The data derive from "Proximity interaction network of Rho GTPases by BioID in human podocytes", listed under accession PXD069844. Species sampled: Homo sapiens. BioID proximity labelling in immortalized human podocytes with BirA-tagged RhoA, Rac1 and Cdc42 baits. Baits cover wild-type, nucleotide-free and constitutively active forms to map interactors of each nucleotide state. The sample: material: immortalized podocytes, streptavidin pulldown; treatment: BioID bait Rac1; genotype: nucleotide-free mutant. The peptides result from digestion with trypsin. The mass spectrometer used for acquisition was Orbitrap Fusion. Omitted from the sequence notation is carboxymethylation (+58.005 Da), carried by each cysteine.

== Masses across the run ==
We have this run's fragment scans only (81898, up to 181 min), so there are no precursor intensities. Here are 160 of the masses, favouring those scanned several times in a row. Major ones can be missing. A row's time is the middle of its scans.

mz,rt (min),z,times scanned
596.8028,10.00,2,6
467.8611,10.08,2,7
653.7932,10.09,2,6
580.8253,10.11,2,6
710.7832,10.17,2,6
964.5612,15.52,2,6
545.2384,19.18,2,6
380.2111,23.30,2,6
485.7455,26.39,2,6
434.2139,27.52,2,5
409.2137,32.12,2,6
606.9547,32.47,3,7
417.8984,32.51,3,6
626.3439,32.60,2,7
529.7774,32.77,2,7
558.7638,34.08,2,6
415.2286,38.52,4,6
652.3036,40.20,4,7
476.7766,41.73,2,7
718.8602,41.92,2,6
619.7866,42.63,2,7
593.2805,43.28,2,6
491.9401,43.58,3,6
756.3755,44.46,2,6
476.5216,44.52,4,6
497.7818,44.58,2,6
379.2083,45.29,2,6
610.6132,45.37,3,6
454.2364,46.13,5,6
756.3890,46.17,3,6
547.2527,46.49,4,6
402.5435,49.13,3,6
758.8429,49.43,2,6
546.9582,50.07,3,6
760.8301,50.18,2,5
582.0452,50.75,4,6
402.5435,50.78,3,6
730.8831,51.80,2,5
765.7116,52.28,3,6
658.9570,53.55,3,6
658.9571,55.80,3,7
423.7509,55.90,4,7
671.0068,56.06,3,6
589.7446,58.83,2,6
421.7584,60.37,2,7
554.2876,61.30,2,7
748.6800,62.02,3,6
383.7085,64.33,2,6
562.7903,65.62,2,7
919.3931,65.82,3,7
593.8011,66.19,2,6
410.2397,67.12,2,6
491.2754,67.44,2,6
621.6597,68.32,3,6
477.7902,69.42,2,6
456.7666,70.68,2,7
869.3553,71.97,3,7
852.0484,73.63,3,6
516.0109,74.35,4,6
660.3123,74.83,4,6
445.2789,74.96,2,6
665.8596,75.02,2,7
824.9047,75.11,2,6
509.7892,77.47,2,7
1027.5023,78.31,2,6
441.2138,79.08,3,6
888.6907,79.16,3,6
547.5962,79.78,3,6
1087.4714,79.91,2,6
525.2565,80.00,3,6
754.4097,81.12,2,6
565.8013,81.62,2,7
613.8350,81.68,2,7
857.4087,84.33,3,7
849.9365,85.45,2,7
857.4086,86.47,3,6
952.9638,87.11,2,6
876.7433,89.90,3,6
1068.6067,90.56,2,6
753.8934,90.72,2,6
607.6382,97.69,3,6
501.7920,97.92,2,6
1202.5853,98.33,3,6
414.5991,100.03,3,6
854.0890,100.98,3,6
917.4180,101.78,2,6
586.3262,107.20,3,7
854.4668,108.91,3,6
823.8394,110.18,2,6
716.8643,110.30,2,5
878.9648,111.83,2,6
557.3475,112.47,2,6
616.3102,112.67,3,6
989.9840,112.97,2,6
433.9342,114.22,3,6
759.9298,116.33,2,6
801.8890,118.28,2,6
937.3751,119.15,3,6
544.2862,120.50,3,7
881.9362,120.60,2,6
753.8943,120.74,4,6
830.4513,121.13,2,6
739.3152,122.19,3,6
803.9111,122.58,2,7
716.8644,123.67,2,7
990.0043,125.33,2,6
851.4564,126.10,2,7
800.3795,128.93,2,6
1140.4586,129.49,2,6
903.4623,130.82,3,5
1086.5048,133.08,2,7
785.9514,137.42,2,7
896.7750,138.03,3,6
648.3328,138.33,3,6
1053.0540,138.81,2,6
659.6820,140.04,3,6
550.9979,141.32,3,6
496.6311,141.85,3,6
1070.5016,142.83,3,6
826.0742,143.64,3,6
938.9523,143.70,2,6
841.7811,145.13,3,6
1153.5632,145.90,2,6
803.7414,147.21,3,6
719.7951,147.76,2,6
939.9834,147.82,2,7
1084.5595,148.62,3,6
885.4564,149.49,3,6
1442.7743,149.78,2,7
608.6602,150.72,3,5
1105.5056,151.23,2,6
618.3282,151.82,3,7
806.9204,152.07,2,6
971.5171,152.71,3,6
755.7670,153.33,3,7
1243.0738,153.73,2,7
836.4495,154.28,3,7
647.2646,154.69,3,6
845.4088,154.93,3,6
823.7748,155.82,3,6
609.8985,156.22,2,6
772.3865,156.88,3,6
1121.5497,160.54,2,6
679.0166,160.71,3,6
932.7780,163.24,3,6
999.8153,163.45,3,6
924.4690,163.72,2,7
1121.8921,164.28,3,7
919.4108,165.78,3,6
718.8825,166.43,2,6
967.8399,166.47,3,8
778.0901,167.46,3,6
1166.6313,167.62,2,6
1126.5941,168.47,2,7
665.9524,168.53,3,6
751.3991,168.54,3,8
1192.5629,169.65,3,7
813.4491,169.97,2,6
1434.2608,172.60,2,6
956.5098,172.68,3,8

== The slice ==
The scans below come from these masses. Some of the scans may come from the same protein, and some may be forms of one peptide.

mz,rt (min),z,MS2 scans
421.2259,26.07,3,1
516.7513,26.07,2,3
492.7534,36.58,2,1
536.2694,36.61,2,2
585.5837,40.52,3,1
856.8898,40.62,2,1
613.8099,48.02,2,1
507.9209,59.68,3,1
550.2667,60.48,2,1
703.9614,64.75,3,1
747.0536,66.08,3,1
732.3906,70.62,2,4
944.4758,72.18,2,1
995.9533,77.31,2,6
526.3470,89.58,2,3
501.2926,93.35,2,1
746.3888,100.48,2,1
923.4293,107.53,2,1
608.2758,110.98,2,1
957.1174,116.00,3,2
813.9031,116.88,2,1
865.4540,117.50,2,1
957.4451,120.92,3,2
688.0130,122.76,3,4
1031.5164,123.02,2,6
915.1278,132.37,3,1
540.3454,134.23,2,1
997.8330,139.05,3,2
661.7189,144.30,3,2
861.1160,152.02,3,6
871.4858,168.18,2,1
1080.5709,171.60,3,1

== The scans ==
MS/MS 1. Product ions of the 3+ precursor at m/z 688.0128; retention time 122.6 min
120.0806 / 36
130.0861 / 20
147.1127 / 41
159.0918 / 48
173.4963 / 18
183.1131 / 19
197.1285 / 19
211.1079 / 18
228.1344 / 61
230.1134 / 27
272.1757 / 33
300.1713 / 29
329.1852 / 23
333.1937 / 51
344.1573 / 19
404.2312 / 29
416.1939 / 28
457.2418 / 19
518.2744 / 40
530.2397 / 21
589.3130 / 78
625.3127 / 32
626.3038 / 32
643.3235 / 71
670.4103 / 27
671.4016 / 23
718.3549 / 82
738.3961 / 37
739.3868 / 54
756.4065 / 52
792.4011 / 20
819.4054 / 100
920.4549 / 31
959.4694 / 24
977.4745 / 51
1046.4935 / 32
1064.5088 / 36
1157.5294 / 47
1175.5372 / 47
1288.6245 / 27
Top hit: INTQWLLT[Formyl]SGTTEANAWK (fairly confident)
Protein: Streptavidin (P22629, Streptomyces avidinii), a common contaminant
Annotated peaks: y1 +K = 147.1127; y2 +W = 333.1937; y3 +A = 404.2312; y4 +N = 518.2744; y5 +A = 589.3130; y6 +E = 718.3549; y7 +T = 819.4054; y8 +T = 920.4549; y9 +G = 977.4745; y10 +S = 1064.5088; b2 +IN = 228.1344; b3 +T = 329.1852; b4 +Q = 457.2418; b5 +W = 643.3235; b6 +L = 756.4065; y1-NH3 = 130.0861; y9-H2O = 959.4694; y10-H2O = 1046.4935; y11-H2O = 1175.5372; y12-H2O = 1288.6245; b2-NH3 = 211.1079; b5-H2O = 625.3127; b6-H2O = 738.3961; b6-NH3 = 739.3868; TQ internal = 230.1134; WL-CO internal = 272.1757; WL internal = 300.1713; NTQ internal = 344.1573; TQW internal = 416.1939; NTQW internal = 530.2397; immonium W = 159.0918

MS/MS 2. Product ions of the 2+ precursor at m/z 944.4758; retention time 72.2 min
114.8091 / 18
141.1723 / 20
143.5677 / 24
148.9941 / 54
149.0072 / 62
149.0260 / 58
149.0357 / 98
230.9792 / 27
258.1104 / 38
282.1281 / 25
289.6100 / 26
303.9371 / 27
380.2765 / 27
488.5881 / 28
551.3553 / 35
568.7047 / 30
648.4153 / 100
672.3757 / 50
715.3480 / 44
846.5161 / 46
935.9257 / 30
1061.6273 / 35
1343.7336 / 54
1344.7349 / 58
Top hit: TDQEAPNASQPTPPPLPK (tentative)
Protein: Inactive tyrosine-protein kinase PEAK1 (PEAK1, Q9H792), if the peptide is right
Annotated peaks: y5 = 551.3553; y6 +P = 648.4153; y8 +PT = 846.5161; y13 = 1343.7336; y13++ = 672.3757; y13 iso1 = 1344.7349

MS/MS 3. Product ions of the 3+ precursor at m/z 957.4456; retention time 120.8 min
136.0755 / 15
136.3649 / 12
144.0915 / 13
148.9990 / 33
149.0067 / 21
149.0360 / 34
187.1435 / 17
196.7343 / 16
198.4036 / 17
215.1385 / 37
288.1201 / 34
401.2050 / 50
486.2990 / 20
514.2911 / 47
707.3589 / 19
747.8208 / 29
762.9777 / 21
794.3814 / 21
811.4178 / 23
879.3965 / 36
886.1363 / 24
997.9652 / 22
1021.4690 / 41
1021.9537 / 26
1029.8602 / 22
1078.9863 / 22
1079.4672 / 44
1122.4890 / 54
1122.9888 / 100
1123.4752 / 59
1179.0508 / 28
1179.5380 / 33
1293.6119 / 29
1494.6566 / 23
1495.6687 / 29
Top hit: ITADLLSN[Deamidated]GIDVYPQKEFDEDSEDR (tentative)
Protein: Septin-9 (SEPTIN9, Q9UHD8), if the peptide is right
Annotated peaks: y12 = 1494.6566; y12++ = 747.8208; y17++ = 1021.4690; y18++ +N[Deamidated] = 1078.9863; y19++ +S = 1122.4890; y20++ +L = 1179.0508; b2 +IT = 215.1385; b4 +AD = 401.2050; b5 +L = 514.2911; b8-H2O = 811.4178; a2 = 187.1435; a5 = 486.2990; TAD internal = 288.1201; immonium Y = 136.0755; y19++ iso1 = 1122.9888; y12 iso1 = 1495.6687

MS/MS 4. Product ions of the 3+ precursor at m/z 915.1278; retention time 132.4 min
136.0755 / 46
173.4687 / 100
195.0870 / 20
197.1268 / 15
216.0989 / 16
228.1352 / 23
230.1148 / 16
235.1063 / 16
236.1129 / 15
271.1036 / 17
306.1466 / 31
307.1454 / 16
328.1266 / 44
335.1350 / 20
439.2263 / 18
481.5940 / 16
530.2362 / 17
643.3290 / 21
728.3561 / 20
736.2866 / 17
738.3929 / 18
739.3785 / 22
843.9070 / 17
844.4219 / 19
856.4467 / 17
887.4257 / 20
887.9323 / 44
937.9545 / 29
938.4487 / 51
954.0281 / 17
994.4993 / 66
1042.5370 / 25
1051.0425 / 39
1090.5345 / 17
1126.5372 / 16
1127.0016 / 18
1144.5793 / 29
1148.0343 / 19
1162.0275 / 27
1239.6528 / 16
Top hit: INTQWLLTSGTTEANAWKSTLVGHD (fairly confident)
Protein: Streptavidin (P22629, Streptomyces avidinii), a common contaminant
Annotated peaks: y2 +HD = 271.1036; y3 +G = 328.1266; y7 = 728.3561; y8 +K = 856.4467; y9 +W = 1042.5370; y16++ = 843.9070; y17++ +S = 887.4257; y18++ +T = 937.9545; y19++ +L = 994.4993; y20++ +L = 1051.0425; b2 +IN = 228.1352; b5 +TQW = 643.3290; b4-H2O = 439.2263; b6-H2O = 738.3929; b6-NH3 = 739.3785; NTQW internal = 530.2362; y18++ iso1 = 938.4487

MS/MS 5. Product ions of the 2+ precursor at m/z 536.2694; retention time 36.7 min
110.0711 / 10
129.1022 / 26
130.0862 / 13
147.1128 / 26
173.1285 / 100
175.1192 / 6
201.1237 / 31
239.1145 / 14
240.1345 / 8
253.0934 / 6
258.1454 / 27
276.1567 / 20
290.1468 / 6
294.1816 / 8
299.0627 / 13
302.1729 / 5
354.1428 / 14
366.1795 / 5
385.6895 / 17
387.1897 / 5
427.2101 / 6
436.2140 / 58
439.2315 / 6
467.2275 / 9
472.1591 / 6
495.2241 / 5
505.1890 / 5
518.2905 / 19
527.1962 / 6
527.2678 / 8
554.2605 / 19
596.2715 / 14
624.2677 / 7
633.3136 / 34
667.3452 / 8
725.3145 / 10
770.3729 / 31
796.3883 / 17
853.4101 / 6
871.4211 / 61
Top hit: SITHDIEEK (confident)
Protein: Septin-9 (SEPTIN9, Q9UHD8)
Annotated peaks: y1 +K = 147.1128; y2 +E = 276.1567; y4 +IE = 518.2905; y5 +D = 633.3136; y6 +H = 770.3729; y6++ = 385.6895; y7 +T = 871.4211; y7++ = 436.2140; b2 +SI = 201.1237; b3 +T = 302.1729; b4 +H = 439.2315; b5 +D = 554.2605; b6 +I = 667.3452; b7 +E = 796.3883; y1-H2O = 129.1022; y1-NH3 = 130.0862; y2-H2O = 258.1454; y3-H2O = 387.1897; y7-H2O = 853.4101; y7-H2O++ = 427.2101; a2 = 173.1285; precursor-H2O++ = 527.2678; TH internal = 239.1145; HD internal = 253.0934; THD internal = 354.1428; HDI internal = 366.1795; ITHD internal = 467.2275; HDIE internal = 495.2241; immonium H = 110.0711

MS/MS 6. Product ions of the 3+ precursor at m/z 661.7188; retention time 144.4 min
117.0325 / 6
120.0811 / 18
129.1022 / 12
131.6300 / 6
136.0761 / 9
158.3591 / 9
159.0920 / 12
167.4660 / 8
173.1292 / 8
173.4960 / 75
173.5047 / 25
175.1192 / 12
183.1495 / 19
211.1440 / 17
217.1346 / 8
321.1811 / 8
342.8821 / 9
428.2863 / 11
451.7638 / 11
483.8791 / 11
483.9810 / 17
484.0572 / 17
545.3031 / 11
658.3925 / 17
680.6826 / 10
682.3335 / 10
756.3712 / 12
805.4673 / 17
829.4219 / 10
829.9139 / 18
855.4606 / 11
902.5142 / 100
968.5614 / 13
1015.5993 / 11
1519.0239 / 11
Top hit: LKDLIAWQIPFLAEGIR (fairly confident)
Protein: Dedicator of cytokinesis protein 1 (DOCK1, Q14185)
Annotated peaks: y1 +R = 175.1192; y5 = 545.3031; y6 +L = 658.3925; y7 +F = 805.4673; y8 +P = 902.5142; y8++ = 451.7638; y9 +I = 1015.5993; b8 = 968.5614; y6-NH3++ = 321.1811; immonium F = 120.0811; immonium W = 159.0920

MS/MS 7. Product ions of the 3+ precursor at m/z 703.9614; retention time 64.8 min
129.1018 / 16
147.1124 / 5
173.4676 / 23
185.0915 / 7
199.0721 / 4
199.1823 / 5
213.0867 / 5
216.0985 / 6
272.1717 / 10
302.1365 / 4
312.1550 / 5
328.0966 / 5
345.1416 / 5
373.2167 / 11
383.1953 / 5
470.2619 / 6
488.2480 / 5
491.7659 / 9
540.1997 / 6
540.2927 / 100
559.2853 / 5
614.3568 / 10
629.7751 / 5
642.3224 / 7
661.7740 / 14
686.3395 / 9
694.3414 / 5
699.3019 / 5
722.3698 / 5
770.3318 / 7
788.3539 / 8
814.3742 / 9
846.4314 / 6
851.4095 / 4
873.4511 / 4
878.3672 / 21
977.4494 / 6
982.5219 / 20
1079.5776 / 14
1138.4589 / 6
Top hit: SQEATEAAPSCVGDM[Oxidation]ADTPR (confident)
Protein: Septin-9 (SEPTIN9, Q9UHD8)
Annotated peaks: y2 +PR = 272.1717; y3 +T = 373.2167; y4 +D = 488.2480; y5 +A = 559.2853; y8 +GDM[Oxidation] = 878.3672; y9 +V = 977.4494; y10 +C = 1138.4589; y12++ +PS = 661.7740; b2 +SQ = 216.0985; b3 +E = 345.1416; b8 = 788.3539; y6-CH4SO = 642.3224; y8-CH4SO = 814.3742; y12-CH4SO++ = 629.7751; b2-NH3 = 199.0721; b7-H2O = 699.3019; b8-H2O = 770.3318; EAT internal = 302.1365

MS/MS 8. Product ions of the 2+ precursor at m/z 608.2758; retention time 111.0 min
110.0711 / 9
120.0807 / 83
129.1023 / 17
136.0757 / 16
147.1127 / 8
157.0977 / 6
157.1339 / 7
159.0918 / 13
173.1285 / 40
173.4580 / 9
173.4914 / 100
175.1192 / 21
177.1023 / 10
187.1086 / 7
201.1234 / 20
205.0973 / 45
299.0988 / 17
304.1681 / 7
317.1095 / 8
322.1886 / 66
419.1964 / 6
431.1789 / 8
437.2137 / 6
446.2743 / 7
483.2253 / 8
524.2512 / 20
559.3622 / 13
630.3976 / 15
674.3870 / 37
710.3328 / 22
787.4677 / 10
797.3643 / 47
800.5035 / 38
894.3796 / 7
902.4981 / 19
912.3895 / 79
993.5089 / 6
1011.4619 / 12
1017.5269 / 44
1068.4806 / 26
Top hit: FGVDSWSDFR (confident)
Protein: Inactive tyrosine-protein kinase PEAK1 (PEAK1, Q9H792)
Annotated peaks: y1 +R = 175.1192; y2 +F = 322.1886; y3 +D = 437.2137; y4 +S = 524.2512; y5 +W = 710.3328; y6 +S = 797.3643; y7 +D = 912.3895; y8 +V = 1011.4619; y9 +G = 1068.4806; b2 +FG = 205.0973; b3 +V = 304.1681; b4 +D = 419.1964; b8 = 894.3796; a2 = 177.1023; GV-CO internal = 129.1023; GV internal = 157.0977; immonium F = 120.0807; immonium W = 159.0918

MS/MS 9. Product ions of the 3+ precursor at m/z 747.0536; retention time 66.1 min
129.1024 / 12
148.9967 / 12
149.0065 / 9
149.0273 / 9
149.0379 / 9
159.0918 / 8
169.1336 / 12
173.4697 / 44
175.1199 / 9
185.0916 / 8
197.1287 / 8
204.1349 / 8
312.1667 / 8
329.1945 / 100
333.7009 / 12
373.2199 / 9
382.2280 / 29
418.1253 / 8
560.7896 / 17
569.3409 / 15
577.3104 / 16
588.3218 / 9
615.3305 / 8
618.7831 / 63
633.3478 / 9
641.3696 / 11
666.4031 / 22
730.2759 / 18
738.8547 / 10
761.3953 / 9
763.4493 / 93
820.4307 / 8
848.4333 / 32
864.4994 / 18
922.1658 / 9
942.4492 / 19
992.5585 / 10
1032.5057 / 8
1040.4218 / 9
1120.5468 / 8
Top hit: RFSVSPSSPSSQQTPPPVTPR (confident)
Protein: Dedicator of cytokinesis protein 1 (DOCK1, Q14185)
Annotated peaks: y1 +R = 175.1199; y3 +TP = 373.2199; y5 +PV = 569.3409; y6 +P = 666.4031; y6++ = 333.7009; y7 +P = 763.4493; y7++ = 382.2280; y8 +T = 864.4994; y9 +Q = 992.5585; b5 = 577.3104; b7 +PS = 761.3953; b8 +S = 848.4333; b10 +PS = 1032.5057; b14++ = 738.8547; a8 = 820.4307

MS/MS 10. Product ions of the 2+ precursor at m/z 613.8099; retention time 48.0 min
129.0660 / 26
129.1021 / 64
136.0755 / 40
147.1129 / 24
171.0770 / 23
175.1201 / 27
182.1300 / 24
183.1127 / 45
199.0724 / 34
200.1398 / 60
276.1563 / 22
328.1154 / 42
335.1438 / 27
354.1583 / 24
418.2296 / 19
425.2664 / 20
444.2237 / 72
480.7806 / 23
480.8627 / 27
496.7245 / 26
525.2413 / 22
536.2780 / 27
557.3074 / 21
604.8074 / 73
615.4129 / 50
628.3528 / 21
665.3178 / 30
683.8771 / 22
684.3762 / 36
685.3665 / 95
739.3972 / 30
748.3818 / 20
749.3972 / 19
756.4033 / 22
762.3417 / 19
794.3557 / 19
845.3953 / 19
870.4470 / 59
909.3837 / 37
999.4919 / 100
Top hit: QVENAGAIGPS[Formyl]R (fairly confident)
Protein: Septin-9 (SEPTIN9, Q9UHD8)
Annotated peaks: y1 +R = 175.1201; y4 +GPS[Formyl] = 444.2237; y5 +I = 557.3074; y7 +GA = 685.3665; y8 +A = 756.4033; y9 +N = 870.4470; y10 +E = 999.4919; a2 = 200.1398; precursor-H2O++ = 604.8074

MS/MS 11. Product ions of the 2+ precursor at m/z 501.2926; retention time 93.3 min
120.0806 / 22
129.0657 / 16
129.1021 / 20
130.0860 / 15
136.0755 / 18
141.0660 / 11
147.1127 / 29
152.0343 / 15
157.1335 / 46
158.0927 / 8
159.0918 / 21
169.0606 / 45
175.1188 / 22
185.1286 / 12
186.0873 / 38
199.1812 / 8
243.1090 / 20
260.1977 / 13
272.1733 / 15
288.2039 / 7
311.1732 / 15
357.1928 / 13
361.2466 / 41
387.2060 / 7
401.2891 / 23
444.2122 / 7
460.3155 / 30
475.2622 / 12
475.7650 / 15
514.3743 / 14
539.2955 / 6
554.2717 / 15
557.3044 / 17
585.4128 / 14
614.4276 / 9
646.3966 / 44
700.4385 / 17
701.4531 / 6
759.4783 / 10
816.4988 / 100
Top hit: GQGLWVTLK (confident)
Protein: Dedicator of cytokinesis protein 1 (DOCK1, Q14185)
Annotated peaks: y1 +K = 147.1127; y2 +L = 260.1977; y3 +T = 361.2466; y4 +V = 460.3155; y5 +W = 646.3966; y6 +L = 759.4783; y7 +G = 816.4988; b2 +GQ = 186.0873; b3 +G = 243.1090; y1-H2O = 129.1021; y1-NH3 = 130.0860; b2-NH3 = 169.0606; a2 = 158.0927; GLW internal = 357.1928; WVT internal = 387.2060; immonium W = 159.0918
Likely also present: GQRPDFTDAIILR (3+, m/z 501.28): y1 = 175.1188; y2 = 288.2039; y3 = 401.2891; y4 = 514.3743; b5 = 554.2717; y5 = 585.4128; y6 = 700.4385

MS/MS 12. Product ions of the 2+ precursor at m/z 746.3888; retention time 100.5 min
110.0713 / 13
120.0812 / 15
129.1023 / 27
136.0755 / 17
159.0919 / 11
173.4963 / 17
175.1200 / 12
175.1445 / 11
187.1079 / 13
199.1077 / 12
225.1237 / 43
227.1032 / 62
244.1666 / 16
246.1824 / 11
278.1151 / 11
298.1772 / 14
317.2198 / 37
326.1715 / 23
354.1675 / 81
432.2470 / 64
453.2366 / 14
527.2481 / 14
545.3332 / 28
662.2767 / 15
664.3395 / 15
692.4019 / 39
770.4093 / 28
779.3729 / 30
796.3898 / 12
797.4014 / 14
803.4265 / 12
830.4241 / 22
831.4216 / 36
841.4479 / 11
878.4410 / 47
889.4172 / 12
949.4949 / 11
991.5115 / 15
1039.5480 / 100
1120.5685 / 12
Top hit: [Formyl]-VPEVPTAPATDAAPK (fairly confident)
Protein: Septin-9 (SEPTIN9, Q9UHD8)
Annotated peaks: y2 +PK = 244.1666; y8 = 770.4093; y9 +A = 841.4479; y11 +PT = 1039.5480; b2 +[Formyl]-VP = 225.1237; b3 +E = 354.1675; b4 +V = 453.2366; b10 = 991.5115; y1-H2O = 129.1023; y3-NH3 = 298.1772; a3 = 326.1715; PATDAA internal = 527.2481

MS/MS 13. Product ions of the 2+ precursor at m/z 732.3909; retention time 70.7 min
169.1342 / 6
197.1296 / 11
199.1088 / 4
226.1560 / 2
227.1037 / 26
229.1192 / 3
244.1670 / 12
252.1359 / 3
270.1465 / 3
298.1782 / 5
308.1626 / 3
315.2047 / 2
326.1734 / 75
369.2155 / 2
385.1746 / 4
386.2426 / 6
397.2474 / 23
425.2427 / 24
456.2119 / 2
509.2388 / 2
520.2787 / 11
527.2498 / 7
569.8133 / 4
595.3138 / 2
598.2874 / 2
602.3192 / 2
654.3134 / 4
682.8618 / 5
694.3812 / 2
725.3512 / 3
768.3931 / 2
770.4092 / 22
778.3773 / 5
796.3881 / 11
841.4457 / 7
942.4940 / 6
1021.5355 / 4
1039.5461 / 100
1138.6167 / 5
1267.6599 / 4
Against scan 12, this peptide measures about 28.00 Da lighter. Shared peaks include scan 12's y2, y8, y9 and y11. Shifted by that mass: that scan's b2 to 197.1296, b3 to 326.1734, b4 to 425.2427.
Top hit: VPEVPTAPATDAAPK (confident)
Protein: Septin-9 (SEPTIN9, Q9UHD8)
Annotated peaks: y2 +PK = 244.1670; y3 +A = 315.2047; y4 +A = 386.2426; y6 +TD = 602.3192; y8 +PA = 770.4092; y9 +A = 841.4457; y10 +T = 942.4940; y11 +P = 1039.5461; y11++ = 520.2787; y12 +V = 1138.6167; y12++ = 569.8133; y13 +E = 1267.6599; y14++ +P = 682.8618; b2 +VP = 197.1296; b3 +E = 326.1734; b4 +V = 425.2427; b7 +PTA = 694.3812; y2-H2O = 226.1560; y4-NH3 = 369.2155; y11-H2O = 1021.5355; b3-H2O = 308.1626; a2 = 169.1342; a3 = 298.1782; a4 = 397.2474; PT internal = 199.1088; PE internal = 227.1037; EV internal = 229.1192; PTA-H2O internal = 252.1359; PTA internal = 270.1465; PATD internal = 385.1746; PATDA internal = 456.2119; PATDAA internal = 527.2498; PEVPTA internal = 595.3138

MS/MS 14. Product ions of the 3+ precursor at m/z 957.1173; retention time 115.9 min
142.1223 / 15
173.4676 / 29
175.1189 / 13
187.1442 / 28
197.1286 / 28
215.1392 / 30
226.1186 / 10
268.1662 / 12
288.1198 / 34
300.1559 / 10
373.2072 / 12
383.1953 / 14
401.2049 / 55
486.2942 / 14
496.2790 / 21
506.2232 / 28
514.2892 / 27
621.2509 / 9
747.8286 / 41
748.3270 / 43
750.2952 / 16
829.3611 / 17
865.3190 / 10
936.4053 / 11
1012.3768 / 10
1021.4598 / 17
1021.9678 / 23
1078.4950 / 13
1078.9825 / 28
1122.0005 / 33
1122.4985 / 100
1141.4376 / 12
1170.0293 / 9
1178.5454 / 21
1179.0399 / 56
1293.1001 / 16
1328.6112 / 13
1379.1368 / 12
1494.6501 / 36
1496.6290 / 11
Top hit: ITADLLSNGIDVYPQKEFDEDSEDR (confident)
Protein: Septin-9 (SEPTIN9, Q9UHD8)
Annotated peaks: y1 +R = 175.1189; y4 +SED = 506.2232; y5 +D = 621.2509; y6 +E = 750.2952; y7 +D = 865.3190; y8 +F = 1012.3768; y9 +E = 1141.4376; y12 +PQK = 1494.6501; y12++ = 747.8286; y13++ +Y = 829.3611; y15++ +DV = 936.4053; y17++ +GI = 1021.4598; y18++ +N = 1078.4950; y19++ +S = 1122.0005; y20++ +L = 1178.5454; b2 +IT = 215.1392; b4 +AD = 401.2049; b5 +L = 514.2892; y20-NH3++ = 1170.0293; b2-H2O = 197.1286; b3-H2O = 268.1662; b4-H2O = 383.1953; b5-H2O = 496.2790; a2 = 187.1442; a5 = 486.2942; PQ internal = 226.1186; TAD internal = 288.1198; ADL internal = 300.1559; y12++ iso1 = 748.3270; y17++ iso1 = 1021.9678; y20++ iso1 = 1179.0399

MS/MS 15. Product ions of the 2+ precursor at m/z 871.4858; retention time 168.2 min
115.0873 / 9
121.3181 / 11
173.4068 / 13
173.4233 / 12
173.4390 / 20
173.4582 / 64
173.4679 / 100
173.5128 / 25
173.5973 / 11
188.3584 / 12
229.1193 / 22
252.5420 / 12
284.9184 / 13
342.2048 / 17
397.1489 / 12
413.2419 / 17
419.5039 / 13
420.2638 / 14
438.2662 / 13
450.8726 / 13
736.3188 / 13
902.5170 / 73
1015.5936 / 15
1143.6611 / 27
Top hit: DLIAWQIPFLAEGIR (fairly confident)
Protein: Dedicator of cytokinesis protein 1 (DOCK1, Q14185)
Annotated peaks: y8 = 902.5170; y9 +I = 1015.5936; y10 +Q = 1143.6611; b2 +DL = 229.1193; b3 +I = 342.2048; b4 +A = 413.2419

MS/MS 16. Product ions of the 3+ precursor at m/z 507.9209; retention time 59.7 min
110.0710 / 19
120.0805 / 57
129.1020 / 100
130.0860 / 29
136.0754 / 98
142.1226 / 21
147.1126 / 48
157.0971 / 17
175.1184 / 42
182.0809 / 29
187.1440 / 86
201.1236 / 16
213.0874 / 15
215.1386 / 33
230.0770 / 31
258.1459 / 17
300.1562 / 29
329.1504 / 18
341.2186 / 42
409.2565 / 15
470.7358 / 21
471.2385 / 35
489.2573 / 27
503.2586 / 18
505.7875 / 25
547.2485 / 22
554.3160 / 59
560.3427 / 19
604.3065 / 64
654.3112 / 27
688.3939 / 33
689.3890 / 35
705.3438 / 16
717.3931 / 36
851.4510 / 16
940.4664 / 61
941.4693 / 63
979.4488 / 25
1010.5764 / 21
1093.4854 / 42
Top hit: LTTINCEEGDKLK (confident)
Protein: Gamma-interferon-inducible protein 16 (IFI16, Q16666)
Annotated peaks: y1 +K = 147.1126; y5 = 560.3427; y6 +E = 689.3890; y8 +CE = 979.4488; y9 +N = 1093.4854; y9++ = 547.2485; y11++ +TI = 654.3112; b2 +LT = 215.1386; y1-H2O = 129.1020; y1-NH3 = 130.0860; a2 = 187.1440
Likely also present: ADLLTAEQR (2+, m/z 508.77): y1 = 175.1184; b3 = 300.1562; y4 = 503.2586; y5 = 604.3065; y6 = 717.3931

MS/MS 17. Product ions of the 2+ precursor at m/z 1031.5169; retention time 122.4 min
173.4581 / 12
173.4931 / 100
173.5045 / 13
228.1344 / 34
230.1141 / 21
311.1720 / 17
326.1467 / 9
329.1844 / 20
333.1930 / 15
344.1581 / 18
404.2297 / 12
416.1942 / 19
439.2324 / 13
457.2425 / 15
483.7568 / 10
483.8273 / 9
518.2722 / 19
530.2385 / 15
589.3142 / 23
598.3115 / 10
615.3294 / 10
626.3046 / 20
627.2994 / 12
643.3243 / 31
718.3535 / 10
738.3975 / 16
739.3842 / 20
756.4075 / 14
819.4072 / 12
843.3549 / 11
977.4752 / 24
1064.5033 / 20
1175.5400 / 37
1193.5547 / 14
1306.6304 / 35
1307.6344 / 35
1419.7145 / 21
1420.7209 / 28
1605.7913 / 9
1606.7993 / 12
The same neutral mass as scan 1, at another charge and at about the same time. Recurring here: scan 1's y2, y3, y4, y5, y6, y7, y9 and y10.
Top hit: INTQWLLT[Formyl]SGTTEANAWK (fairly confident)
Protein: Streptavidin (P22629, Streptomyces avidinii), a common contaminant
Annotated peaks: y2 +WK = 333.1930; y3 +A = 404.2297; y4 +N = 518.2722; y5 +A = 589.3142; y6 +E = 718.3535; y7 +T = 819.4072; y9 +GT = 977.4752; y10 +S = 1064.5033; y11 +T[Formyl] = 1193.5547; y12 +L = 1306.6304; y13 +L = 1419.7145; y14 +W = 1605.7913; b2 +IN = 228.1344; b3 +T = 329.1844; b4 +Q = 457.2425; b5 +W = 643.3243; b6 +L = 756.4075; y11-H2O = 1175.5400; b3-H2O = 311.1720; b4-H2O = 439.2324; b5-NH3 = 626.3046; b6-H2O = 738.3975; b6-NH3 = 739.3842; a5 = 615.3294; TQ internal = 230.1141; NTQ-H2O internal = 326.1467; NTQ internal = 344.1581; TQW internal = 416.1942; NTQW internal = 530.2385; y12 iso1 = 1307.6344; y13 iso1 = 1420.7209; y14 iso1 = 1606.7993

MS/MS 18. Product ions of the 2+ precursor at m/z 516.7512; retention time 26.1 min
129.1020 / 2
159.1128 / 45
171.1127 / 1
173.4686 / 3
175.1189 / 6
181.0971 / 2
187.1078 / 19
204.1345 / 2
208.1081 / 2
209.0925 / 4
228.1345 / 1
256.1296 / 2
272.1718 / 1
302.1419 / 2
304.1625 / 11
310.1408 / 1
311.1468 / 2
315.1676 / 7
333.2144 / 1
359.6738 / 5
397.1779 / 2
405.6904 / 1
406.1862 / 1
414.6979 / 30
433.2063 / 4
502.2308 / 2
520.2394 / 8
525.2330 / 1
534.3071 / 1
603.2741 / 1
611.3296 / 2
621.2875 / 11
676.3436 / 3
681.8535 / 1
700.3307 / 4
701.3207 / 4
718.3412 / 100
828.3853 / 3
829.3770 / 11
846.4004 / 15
Top hit: SVQPTSEER (confident)
Protein: Septin-9 (SEPTIN9, Q9UHD8)
Annotated peaks: y1 +R = 175.1189; y2 +E = 304.1625; y3 +E = 433.2063; y4 +S = 520.2394; y5 +T = 621.2875; y5++ = 311.1468; y6 +P = 718.3412; y6++ = 359.6738; y7 +Q = 846.4004; b2 +SV = 187.1078; b3 +Q = 315.1676; y4-H2O = 502.2308; y5-H2O = 603.2741; y5-H2O++ = 302.1419; y6-H2O = 700.3307; y6-NH3 = 701.3207; y7-H2O = 828.3853; y7-NH3 = 829.3770; y7-H2O++ = 414.6979; a2 = 159.1128; VQ internal = 228.1345

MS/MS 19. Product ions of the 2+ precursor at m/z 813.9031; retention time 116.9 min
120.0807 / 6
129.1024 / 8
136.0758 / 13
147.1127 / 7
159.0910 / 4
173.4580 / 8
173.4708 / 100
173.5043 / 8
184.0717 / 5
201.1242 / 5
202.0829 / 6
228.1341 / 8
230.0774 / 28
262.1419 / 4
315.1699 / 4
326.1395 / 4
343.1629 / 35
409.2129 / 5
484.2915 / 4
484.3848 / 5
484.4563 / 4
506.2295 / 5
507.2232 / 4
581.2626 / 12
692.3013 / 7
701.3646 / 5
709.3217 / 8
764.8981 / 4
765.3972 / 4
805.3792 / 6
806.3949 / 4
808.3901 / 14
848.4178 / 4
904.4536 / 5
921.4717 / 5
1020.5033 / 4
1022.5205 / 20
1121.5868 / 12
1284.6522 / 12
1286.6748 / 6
Top hit: NDIYVTLVQGDFDK (confident)
Protein: Dedicator of cytokinesis protein 1 (DOCK1, Q14185)
Annotated peaks: y1 +K = 147.1127; y2 +D = 262.1419; y3 +F = 409.2129; y5 +GD = 581.2626; y6 +Q = 709.3217; y7 +V = 808.3901; y8 +L = 921.4717; y9 +T = 1022.5205; y10 +V = 1121.5868; y11 +Y = 1284.6522; b2 +ND = 230.0774; b3 +I = 343.1629; b4 +Y = 506.2295; y1-H2O = 129.1024; y6-NH3 = 692.3013; y8-NH3 = 904.4536; b3-NH3 = 326.1395; a2 = 202.0829; a3 = 315.1699; precursor-NH3++ = 805.3792; VT internal = 201.1242; VQ internal = 228.1341; immonium F = 120.0807; immonium Y = 136.0758

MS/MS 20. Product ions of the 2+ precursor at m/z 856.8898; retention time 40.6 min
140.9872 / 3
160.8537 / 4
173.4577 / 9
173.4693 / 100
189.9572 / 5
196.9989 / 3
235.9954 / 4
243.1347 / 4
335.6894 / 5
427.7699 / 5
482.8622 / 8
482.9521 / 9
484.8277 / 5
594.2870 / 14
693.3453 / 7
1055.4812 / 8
Top hit: IEGTQESQM[Oxidation]VGSSSTR (fairly confident)
Protein: Inactive tyrosine-protein kinase PEAK1 (PEAK1, Q9H792)
Annotated peaks: y6 = 594.2870; y7 +V = 693.3453; y10 +SQM[Oxidation] = 1055.4812; b2 +IE = 243.1347

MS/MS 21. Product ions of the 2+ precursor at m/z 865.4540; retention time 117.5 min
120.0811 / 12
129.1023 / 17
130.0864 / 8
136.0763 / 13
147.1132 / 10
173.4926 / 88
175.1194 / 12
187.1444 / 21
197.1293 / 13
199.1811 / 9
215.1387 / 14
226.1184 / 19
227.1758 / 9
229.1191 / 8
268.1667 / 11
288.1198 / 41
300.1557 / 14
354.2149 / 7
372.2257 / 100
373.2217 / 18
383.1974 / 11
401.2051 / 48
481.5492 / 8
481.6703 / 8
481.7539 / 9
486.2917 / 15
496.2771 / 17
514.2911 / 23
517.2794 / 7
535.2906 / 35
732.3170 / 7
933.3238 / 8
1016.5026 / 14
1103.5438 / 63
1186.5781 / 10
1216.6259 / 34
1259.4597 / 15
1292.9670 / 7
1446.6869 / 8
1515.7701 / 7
Compared with scan 14, the neutral mass is about 1139.44 Da lighter. Shared peaks include that scan's b2, b4 and b5.
Top hit: ITADLLSN[Ammonia-loss]GIDVYPQK (leaning)
Protein: Septin-9 (SEPTIN9, Q9UHD8), if the peptide is right
Annotated peaks: y1 +K = 147.1132; y3 +PQ = 372.2257; y4 +Y = 535.2906; y9 = 1016.5026; y10 +S = 1103.5438; y11 +L = 1216.6259; y14 +ADL = 1515.7701; b2 +IT = 215.1387; b4 +AD = 401.2051; b5 +L = 514.2911; y1-H2O = 129.1023; y1-NH3 = 130.0864; y3-H2O = 354.2149; y4-H2O = 517.2794; b2-H2O = 197.1293; b3-H2O = 268.1667; b4-H2O = 383.1974; b5-H2O = 496.2771; a2 = 187.1444; a5 = 486.2917; LL-CO internal = 199.1811; PQ internal = 226.1184; LL internal = 227.1758; DL internal = 229.1191; TAD internal = 288.1198; ADL internal = 300.1557; immonium Y = 136.0763

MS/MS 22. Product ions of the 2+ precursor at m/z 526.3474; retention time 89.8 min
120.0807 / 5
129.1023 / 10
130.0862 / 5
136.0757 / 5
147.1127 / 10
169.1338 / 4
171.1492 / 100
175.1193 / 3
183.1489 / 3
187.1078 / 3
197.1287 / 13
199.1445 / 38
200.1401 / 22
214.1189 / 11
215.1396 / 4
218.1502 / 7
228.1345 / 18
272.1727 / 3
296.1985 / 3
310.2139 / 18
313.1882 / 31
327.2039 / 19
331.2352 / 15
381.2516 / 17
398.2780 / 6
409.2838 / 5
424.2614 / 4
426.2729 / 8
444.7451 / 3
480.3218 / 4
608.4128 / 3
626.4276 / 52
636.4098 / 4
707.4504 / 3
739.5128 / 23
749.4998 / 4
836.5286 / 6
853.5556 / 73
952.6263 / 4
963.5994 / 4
Top hit: VVNIVPVIAK (confident)
Protein: Septin-9 (SEPTIN9, Q9UHD8)
Annotated peaks: y1 +K = 147.1127; y2 +A = 218.1502; y3 +I = 331.2352; y6 +VPV = 626.4276; y7 +I = 739.5128; y8 +N = 853.5556; y9 +V = 952.6263; b2 +VV = 199.1445; b3 +N = 313.1882; b4 +I = 426.2729; y1-H2O = 129.1023; y1-NH3 = 130.0862; y2-H2O = 200.1401; y8-NH3 = 836.5286; a2 = 171.1492; a4 = 398.2780; VP-CO internal = 169.1338; VP internal = 197.1287; VN internal = 214.1189; NI internal = 228.1345; VPV internal = 296.1985; IVP internal = 310.2139; VNI internal = 327.2039; PVIA internal = 381.2516; IVPV internal = 409.2838

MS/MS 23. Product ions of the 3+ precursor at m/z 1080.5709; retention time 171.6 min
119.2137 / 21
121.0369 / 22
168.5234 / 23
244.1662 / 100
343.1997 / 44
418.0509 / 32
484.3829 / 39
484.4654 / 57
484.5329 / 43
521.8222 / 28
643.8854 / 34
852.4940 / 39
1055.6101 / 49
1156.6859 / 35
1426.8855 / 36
Top hit: LTQLPEAVGECESLTELVLTENQLLTLPK (tentative)
Protein: Leucine-rich repeat-containing protein 1 (LRRC1, Q9BTT6), if the peptide is right
Annotated peaks: y2 +PK = 244.1662; y9 = 1055.6101; b3 +LTQ = 343.1997; b8 = 852.4940

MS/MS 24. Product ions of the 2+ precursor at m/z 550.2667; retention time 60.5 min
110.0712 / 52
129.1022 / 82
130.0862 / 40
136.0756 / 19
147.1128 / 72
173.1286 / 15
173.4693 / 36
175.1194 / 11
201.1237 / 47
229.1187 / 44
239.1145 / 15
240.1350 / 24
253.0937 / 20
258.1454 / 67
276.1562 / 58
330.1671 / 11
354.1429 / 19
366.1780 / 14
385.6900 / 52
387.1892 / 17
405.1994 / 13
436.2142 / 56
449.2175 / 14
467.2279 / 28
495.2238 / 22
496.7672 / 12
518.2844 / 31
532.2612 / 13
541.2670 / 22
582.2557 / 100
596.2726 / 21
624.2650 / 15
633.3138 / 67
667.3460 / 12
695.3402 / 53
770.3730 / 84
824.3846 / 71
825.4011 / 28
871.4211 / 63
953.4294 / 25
Relative to scan 5, the neutral mass is about 27.99 Da heavier. Shared peaks include scan 5's y1, y2, y4, y5, y6, y6++, y7 and y7++. Shifted by that mass: scan 5's b2 to 229.1187, b3 to 330.1671, b4 to 467.2279, b5 to 582.2557, b6 to 695.3402.
Top hit: [Formyl]-SITHDIEEK (leaning); or S[Formyl]ITHDIEEK (doubtful)
Protein: Septin-9 (SEPTIN9, Q9UHD8)
Annotated peaks under the best match: y1 +K = 147.1128; y2 +E = 276.1562; y3 +E = 405.1994; y4 +I = 518.2844; y5 +D = 633.3138; y6 +H = 770.3730; y6++ = 385.6900; y7 +T = 871.4211; y7++ = 436.2142; b2 +[Formyl]-SI = 229.1187; b3 +T = 330.1671; b4 +H = 467.2279; b5 +D = 582.2557; b6 +I = 695.3402; b7 +E = 824.3846; b8 +E = 953.4294; y1-H2O = 129.1022; y1-NH3 = 130.0862; y2-H2O = 258.1454; y3-H2O = 387.1892; b4-H2O = 449.2175; a2 = 201.1237; a6 = 667.3460; precursor-H2O++ = 541.2670; TH internal = 239.1145; HD internal = 253.0937; THD internal = 354.1429; HDI internal = 366.1780; HDIE internal = 495.2238; immonium H = 110.0712

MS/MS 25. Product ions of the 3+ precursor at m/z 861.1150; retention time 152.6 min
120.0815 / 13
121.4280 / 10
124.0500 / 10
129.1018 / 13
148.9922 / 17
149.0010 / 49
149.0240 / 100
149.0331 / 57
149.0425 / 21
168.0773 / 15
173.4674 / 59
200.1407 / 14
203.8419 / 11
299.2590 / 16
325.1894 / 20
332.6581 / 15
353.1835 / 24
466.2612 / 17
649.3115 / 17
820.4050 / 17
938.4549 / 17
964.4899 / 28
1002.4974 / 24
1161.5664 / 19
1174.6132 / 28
Top hit: no confident match

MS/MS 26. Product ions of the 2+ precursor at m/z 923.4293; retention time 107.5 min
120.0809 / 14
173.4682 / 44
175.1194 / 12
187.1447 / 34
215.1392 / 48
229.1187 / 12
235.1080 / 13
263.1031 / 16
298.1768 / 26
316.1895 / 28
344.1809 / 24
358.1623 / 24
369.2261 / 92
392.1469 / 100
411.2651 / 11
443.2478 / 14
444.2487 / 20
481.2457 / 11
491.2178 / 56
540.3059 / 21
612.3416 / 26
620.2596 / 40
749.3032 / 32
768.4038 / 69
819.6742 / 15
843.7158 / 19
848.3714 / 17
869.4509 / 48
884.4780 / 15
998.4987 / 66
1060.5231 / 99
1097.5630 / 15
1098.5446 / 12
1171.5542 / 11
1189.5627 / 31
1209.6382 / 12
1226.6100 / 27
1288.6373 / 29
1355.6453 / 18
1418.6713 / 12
Top hit: [Formyl]-SFEVEEVETPNSTPPR (leaning); or S[Formyl]FEVEEVETPNSTPPR (doubtful)
Protein: Septin-9 (SEPTIN9, Q9UHD8)
Annotated peaks under the best match: y1 +R = 175.1194; y3 +PP = 369.2261; y7 = 768.4038; y8 +T = 869.4509; y9 +E = 998.4987; y10 +V = 1097.5630; y11 +E = 1226.6100; y12 +E = 1355.6453; b2 +[Formyl]-SF = 263.1031; b3 +E = 392.1469; b4 +V = 491.2178; b5 +E = 620.2596; b6 +E = 749.3032; b7 +V = 848.3714; a2 = 235.1080; EV internal = 229.1187; EVE internal = 358.1623; immonium F = 120.0809

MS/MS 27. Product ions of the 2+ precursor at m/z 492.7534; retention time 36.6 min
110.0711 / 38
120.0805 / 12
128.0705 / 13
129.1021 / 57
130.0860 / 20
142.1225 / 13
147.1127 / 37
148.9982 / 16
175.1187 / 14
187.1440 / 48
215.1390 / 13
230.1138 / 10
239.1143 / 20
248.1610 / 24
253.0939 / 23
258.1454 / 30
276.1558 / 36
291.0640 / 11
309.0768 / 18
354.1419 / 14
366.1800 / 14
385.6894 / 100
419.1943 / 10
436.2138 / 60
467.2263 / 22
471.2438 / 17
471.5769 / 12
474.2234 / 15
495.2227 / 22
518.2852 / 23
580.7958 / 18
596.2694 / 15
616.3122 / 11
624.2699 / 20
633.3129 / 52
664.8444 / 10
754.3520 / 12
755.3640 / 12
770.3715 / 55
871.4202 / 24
Against scan 5, the neutral mass is about 87.03 Da lighter. Recurring here: scan 5's y1, y2, y4, y5, y6, y6++, y7 and y7++. Moved by the same mass: that scan's b3 to 215.1390 (b2 here), b5 to 467.2263 (b4 here).
Top hit: ITHDIEEK (confident)
Protein: Septin-9 (SEPTIN9, Q9UHD8)
Annotated peaks: y1 +K = 147.1127; y2 +E = 276.1558; y4 +IE = 518.2852; y5 +D = 633.3129; y6 +H = 770.3715; y6++ = 385.6894; y7 +T = 871.4202; y7++ = 436.2138; b2 +IT = 215.1390; b4 +HD = 467.2263; y1-H2O = 129.1021; y1-NH3 = 130.0860; y2-H2O = 258.1454; a2 = 187.1440; TH internal = 239.1143; HD internal = 253.0939; THD internal = 354.1419; HDI internal = 366.1800; HDIE internal = 495.2227; immonium H = 110.0711

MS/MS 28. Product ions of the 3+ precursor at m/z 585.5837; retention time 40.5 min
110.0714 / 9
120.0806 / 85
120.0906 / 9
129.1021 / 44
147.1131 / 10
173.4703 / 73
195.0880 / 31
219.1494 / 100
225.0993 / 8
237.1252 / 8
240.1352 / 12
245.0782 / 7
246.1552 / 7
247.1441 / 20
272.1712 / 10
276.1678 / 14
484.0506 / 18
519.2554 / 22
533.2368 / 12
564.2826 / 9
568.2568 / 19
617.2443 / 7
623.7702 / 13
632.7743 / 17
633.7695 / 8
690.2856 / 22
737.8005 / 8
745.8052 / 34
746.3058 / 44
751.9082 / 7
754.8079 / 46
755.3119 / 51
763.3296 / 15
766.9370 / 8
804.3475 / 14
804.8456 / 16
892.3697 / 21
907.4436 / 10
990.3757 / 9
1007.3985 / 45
Top hit: FVEDEKDEEDNETR (confident)
Protein: Leucine-rich repeat-containing protein 1 (LRRC1, Q9BTT6)
Annotated peaks: y2 +TR = 276.1678; y4 +NE = 519.2554; y6 +ED = 763.3296; y7 +E = 892.3697; y8 +D = 1007.3985; y9++ +K = 568.2568; y10++ +E = 632.7743; y11++ +D = 690.2856; y12++ +E = 754.8079; y13++ +V = 804.3475; b2 +FV = 247.1441; y6-NH3 = 746.3058; y8-NH3 = 990.3757; y10-H2O++ = 623.7702; y12-H2O++ = 745.8052; a2 = 219.1494; ED internal = 245.0782; immonium F = 120.0806; y12++ iso1 = 755.3119; y13++ iso1 = 804.8456

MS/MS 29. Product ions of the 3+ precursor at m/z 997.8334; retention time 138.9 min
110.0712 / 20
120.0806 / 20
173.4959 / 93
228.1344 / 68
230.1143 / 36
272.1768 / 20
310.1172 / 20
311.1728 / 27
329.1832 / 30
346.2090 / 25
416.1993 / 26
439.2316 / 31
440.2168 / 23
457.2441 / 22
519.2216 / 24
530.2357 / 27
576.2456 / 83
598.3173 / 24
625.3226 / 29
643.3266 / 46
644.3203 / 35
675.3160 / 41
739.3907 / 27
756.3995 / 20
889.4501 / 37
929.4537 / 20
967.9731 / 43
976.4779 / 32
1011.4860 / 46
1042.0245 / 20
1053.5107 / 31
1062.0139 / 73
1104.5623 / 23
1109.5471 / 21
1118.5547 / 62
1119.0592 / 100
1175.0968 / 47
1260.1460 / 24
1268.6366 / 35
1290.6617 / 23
Relative to scan 4, this peptide measures about 248.12 Da heavier. Recurring here: that scan's b2 and b5. Moved by the same mass: that scan's y2 to 519.2216 (y4 here), y3 to 576.2456 (y5 here), y7 to 976.4779 (y9 here), y8 to 1104.5623 (y10 here), y9 to 1290.6617 (y11 here).
Top hit: INTQWLLTSGTTEANAWKSTLVGHDTF (confident)
Protein: Streptavidin (P22629, Streptomyces avidinii), a common contaminant
Annotated peaks: y4 = 519.2216; y5 +G = 576.2456; y6 +V = 675.3160; y8 +TL = 889.4501; y9 +S = 976.4779; y10 +K = 1104.5623; y11 +W = 1290.6617; y18++ = 967.9731; y19++ +S = 1011.4860; y20++ +T = 1062.0139; y21++ +L = 1118.5547; y22++ +L = 1175.0968; b2 +IN = 228.1344; b3 +T = 329.1832; b4 +Q = 457.2441; b5 +W = 643.3266; b6 +L = 756.3995; y20-NH3++ = 1053.5107; y21-H2O++ = 1109.5471; b3-H2O = 311.1728; b4-H2O = 439.2316; b4-NH3 = 440.2168; b5-H2O = 625.3226; b6-NH3 = 739.3907; TQ internal = 230.1143; GHD internal = 310.1172; NTQW internal = 530.2357; immonium H = 110.0712; immonium F = 120.0806; y21++ iso1 = 1119.0592

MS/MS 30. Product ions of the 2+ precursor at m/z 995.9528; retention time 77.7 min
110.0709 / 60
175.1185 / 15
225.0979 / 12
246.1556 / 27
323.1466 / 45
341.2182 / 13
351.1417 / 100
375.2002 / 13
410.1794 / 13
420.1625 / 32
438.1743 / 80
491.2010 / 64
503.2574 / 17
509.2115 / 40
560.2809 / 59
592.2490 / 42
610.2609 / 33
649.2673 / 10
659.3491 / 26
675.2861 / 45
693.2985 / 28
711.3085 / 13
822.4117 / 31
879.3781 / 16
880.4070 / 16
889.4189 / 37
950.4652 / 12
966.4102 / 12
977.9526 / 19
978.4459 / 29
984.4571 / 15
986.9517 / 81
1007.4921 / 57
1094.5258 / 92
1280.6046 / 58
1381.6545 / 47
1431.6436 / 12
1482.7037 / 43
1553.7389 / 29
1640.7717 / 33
Top hit: [Formyl]-NAHSATTWSGQYVGGAEAR (fairly confident)
Protein: Streptavidin (P22629, Streptomyces avidinii), a common contaminant
Annotated peaks: y1 +R = 175.1185; y2 +A = 246.1556; y3 +E = 375.2002; y5 +GA = 503.2574; y6 +G = 560.2809; y7 +V = 659.3491; y8 +Y = 822.4117; y9 +Q = 950.4652; y10 +G = 1007.4921; y11 +S = 1094.5258; y12 +W = 1280.6046; y13 +T = 1381.6545; y14 +T = 1482.7037; y15 +A = 1553.7389; y16 +S = 1640.7717; y17++ +H = 889.4189; b3 +[Formyl]-NAH = 351.1417; b4 +S = 438.1743; b5 +A = 509.2115; b6 +T = 610.2609; b7 +T = 711.3085; b13 = 1431.6436; y17-H2O++ = 880.4070; b4-H2O = 420.1625; b5-H2O = 491.2010; b6-H2O = 592.2490; b7-H2O = 693.2985; b8-H2O = 879.3781; b9-H2O = 966.4102; a3 = 323.1466; a4 = 410.1794; precursor-H2O++ = 986.9517; HS internal = 225.0979; immonium H = 110.0709

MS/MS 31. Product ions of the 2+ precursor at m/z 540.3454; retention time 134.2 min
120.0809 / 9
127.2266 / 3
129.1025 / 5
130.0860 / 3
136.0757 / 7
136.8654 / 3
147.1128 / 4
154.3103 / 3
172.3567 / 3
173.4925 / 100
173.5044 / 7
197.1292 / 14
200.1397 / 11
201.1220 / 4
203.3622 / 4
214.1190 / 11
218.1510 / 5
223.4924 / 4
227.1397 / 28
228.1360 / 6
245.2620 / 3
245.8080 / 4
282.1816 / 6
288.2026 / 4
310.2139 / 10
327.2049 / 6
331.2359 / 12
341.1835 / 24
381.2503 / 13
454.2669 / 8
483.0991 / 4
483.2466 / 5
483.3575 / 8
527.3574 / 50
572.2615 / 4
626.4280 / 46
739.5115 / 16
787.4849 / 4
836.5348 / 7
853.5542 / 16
Against scan 22, this peptide measures about 28.00 Da heavier. Recurring here: that scan's y1, y2, y3, y6, y7 and y8. Moved by the same mass: scan 22's b2 to 227.1397, b3 to 341.1835, b4 to 454.2669.
Top hit: [Formyl]-VVNIVPVIAK (fairly confident)
Protein: Septin-9 (SEPTIN9, Q9UHD8)
Annotated peaks: y1 +K = 147.1128; y2 +A = 218.1510; y3 +I = 331.2359; y5 +PV = 527.3574; y6 +V = 626.4280; y7 +I = 739.5115; y8 +N = 853.5542; b2 +[Formyl]-VV = 227.1397; b3 +N = 341.1835; b4 +I = 454.2669; y1-H2O = 129.1025; y1-NH3 = 130.0860; y2-H2O = 200.1397; y2-NH3 = 201.1220; y8-NH3 = 836.5348; VP internal = 197.1292; VN internal = 214.1190; NI internal = 228.1360; IVP internal = 310.2139; VNI internal = 327.2049; PVIA internal = 381.2503

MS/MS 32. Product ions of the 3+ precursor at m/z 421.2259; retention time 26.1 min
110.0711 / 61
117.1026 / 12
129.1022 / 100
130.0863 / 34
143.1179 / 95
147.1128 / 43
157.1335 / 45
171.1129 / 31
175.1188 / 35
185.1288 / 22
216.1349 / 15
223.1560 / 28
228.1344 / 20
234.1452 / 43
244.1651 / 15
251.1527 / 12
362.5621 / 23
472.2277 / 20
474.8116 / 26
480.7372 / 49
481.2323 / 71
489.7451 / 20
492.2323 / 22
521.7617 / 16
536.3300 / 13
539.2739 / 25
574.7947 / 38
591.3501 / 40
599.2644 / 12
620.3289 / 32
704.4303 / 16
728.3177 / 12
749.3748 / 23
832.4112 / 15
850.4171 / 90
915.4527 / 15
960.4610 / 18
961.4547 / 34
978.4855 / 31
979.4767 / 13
Top hit: IAVQTEKEESK (confident)
Protein: Inactive tyrosine-protein kinase PEAK1 (PEAK1, Q9H792)
Annotated peaks: y1 +K = 147.1128; y2 +S = 234.1452; y4 +EE = 492.2323; y5 +K = 620.3289; y6 +E = 749.3748; y7 +T = 850.4171; y8 +Q = 978.4855; y8++ = 489.7451; y9++ +V = 539.2739; y10++ +A = 574.7947; b2 +IA = 185.1288; y1-H2O = 129.1022; y1-NH3 = 130.0863; y2-H2O = 216.1349; y7-H2O = 832.4112; y8-H2O = 960.4610; y8-NH3 = 961.4547; y8-H2O++ = 480.7372; y8-NH3++ = 481.2323; a2 = 157.1335; AV-CO internal = 143.1179; AV internal = 171.1129; VQ internal = 228.1344

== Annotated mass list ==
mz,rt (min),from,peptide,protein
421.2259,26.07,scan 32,IAVQTEKEESK,PEAK1
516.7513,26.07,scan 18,SVQPTSEER,SEPTIN9
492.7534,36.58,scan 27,ITHDIEEK,SEPTIN9
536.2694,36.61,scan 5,SITHDIEEK,SEPTIN9
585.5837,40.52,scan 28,FVEDEKDEEDNETR,LRRC1
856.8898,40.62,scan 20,IEGTQESQM[Oxidation]VGSSSTR,PEAK1
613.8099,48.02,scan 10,QVENAGAIGPS[Formyl]R,SEPTIN9
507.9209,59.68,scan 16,LTTINCEEGDKLK,IFI16
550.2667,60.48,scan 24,[Formyl]-SITHDIEEK (site uncertain),SEPTIN9
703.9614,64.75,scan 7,SQEATEAAPSCVGDM[Oxidation]ADTPR,SEPTIN9
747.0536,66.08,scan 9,RFSVSPSSPSSQQTPPPVTPR,DOCK1
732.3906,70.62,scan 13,VPEVPTAPATDAAPK,SEPTIN9
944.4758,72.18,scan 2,TDQEAPNASQPTPPPLPK (uncertain),"PEAK1, if the peptide is right"
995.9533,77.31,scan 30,[Formyl]-NAHSATTWSGQYVGGAEAR,"Streptavidin (P22629) of Streptomyces avidinii, a contaminant"
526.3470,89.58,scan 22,VVNIVPVIAK,SEPTIN9
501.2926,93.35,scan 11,GQGLWVTLK,DOCK1
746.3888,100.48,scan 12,[Formyl]-VPEVPTAPATDAAPK,SEPTIN9
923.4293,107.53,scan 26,[Formyl]-SFEVEEVETPNSTPPR (site uncertain),SEPTIN9
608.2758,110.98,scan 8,FGVDSWSDFR,PEAK1
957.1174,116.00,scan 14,ITADLLSNGIDVYPQKEFDEDSEDR,SEPTIN9
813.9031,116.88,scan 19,NDIYVTLVQGDFDK,DOCK1
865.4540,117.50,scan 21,ITADLLSN[Ammonia-loss]GIDVYPQK (uncertain),"SEPTIN9, if the peptide is right"
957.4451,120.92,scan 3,ITADLLSN[Deamidated]GIDVYPQKEFDEDSEDR (only a guess),"SEPTIN9, if the peptide is right"
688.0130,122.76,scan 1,INTQWLLT[Formyl]SGTTEANAWK,"Streptavidin (P22629) of Streptomyces avidinii, a contaminant"
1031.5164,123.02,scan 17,INTQWLLT[Formyl]SGTTEANAWK,"Streptavidin (P22629) of Streptomyces avidinii, a contaminant"
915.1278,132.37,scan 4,INTQWLLTSGTTEANAWKSTLVGHD,"Streptavidin (P22629) of Streptomyces avidinii, a contaminant"
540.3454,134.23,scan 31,[Formyl]-VVNIVPVIAK,SEPTIN9
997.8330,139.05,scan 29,INTQWLLTSGTTEANAWKSTLVGHDTF,"Streptavidin (P22629) of Streptomyces avidinii, a contaminant"
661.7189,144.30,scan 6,LKDLIAWQIPFLAEGIR,DOCK1
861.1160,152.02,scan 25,unknown,-
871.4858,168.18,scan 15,DLIAWQIPFLAEGIR,DOCK1
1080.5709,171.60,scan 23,LTQLPEAVGECESLTELVLTENQLLTLPK (uncertain),"LRRC1, if the peptide is right"

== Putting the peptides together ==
- Scans 1, 4, 17, 29 and 30: 4 peptides of Streptavidin (P22629, Streptomyces avidinii), a common contaminant. These scans cover residues 109-154 of its 183 residues.
- Scans 5, 7, 10, 12, 13, 14, 18, 22, 24, 26, 27 and 31: 9 peptides of Septin-9 (SEPTIN9, Q9UHD8). These scans cover residues 30-45, 118-129, 172-186, 238-257, 327-335, 344-352, 436-445 and 461-485 of its 586 residues. Scans 3 and 21 may belong here too.
- Scans 6, 9, 11, 15 and 19: 5 peptides of Dedicator of cytokinesis protein 1 (DOCK1, Q14185). These scans cover residues 378-386, 426-439, 1564-1580 and 1754-1774 of its 1865 residues.
- Scans 8, 20 and 32: 3 peptides of Inactive tyrosine-protein kinase PEAK1 (PEAK1, Q9H792). These scans cover residues 428-438, 745-760 and 1319-1328 of its 1746 residues. Scan 2 may belong here too.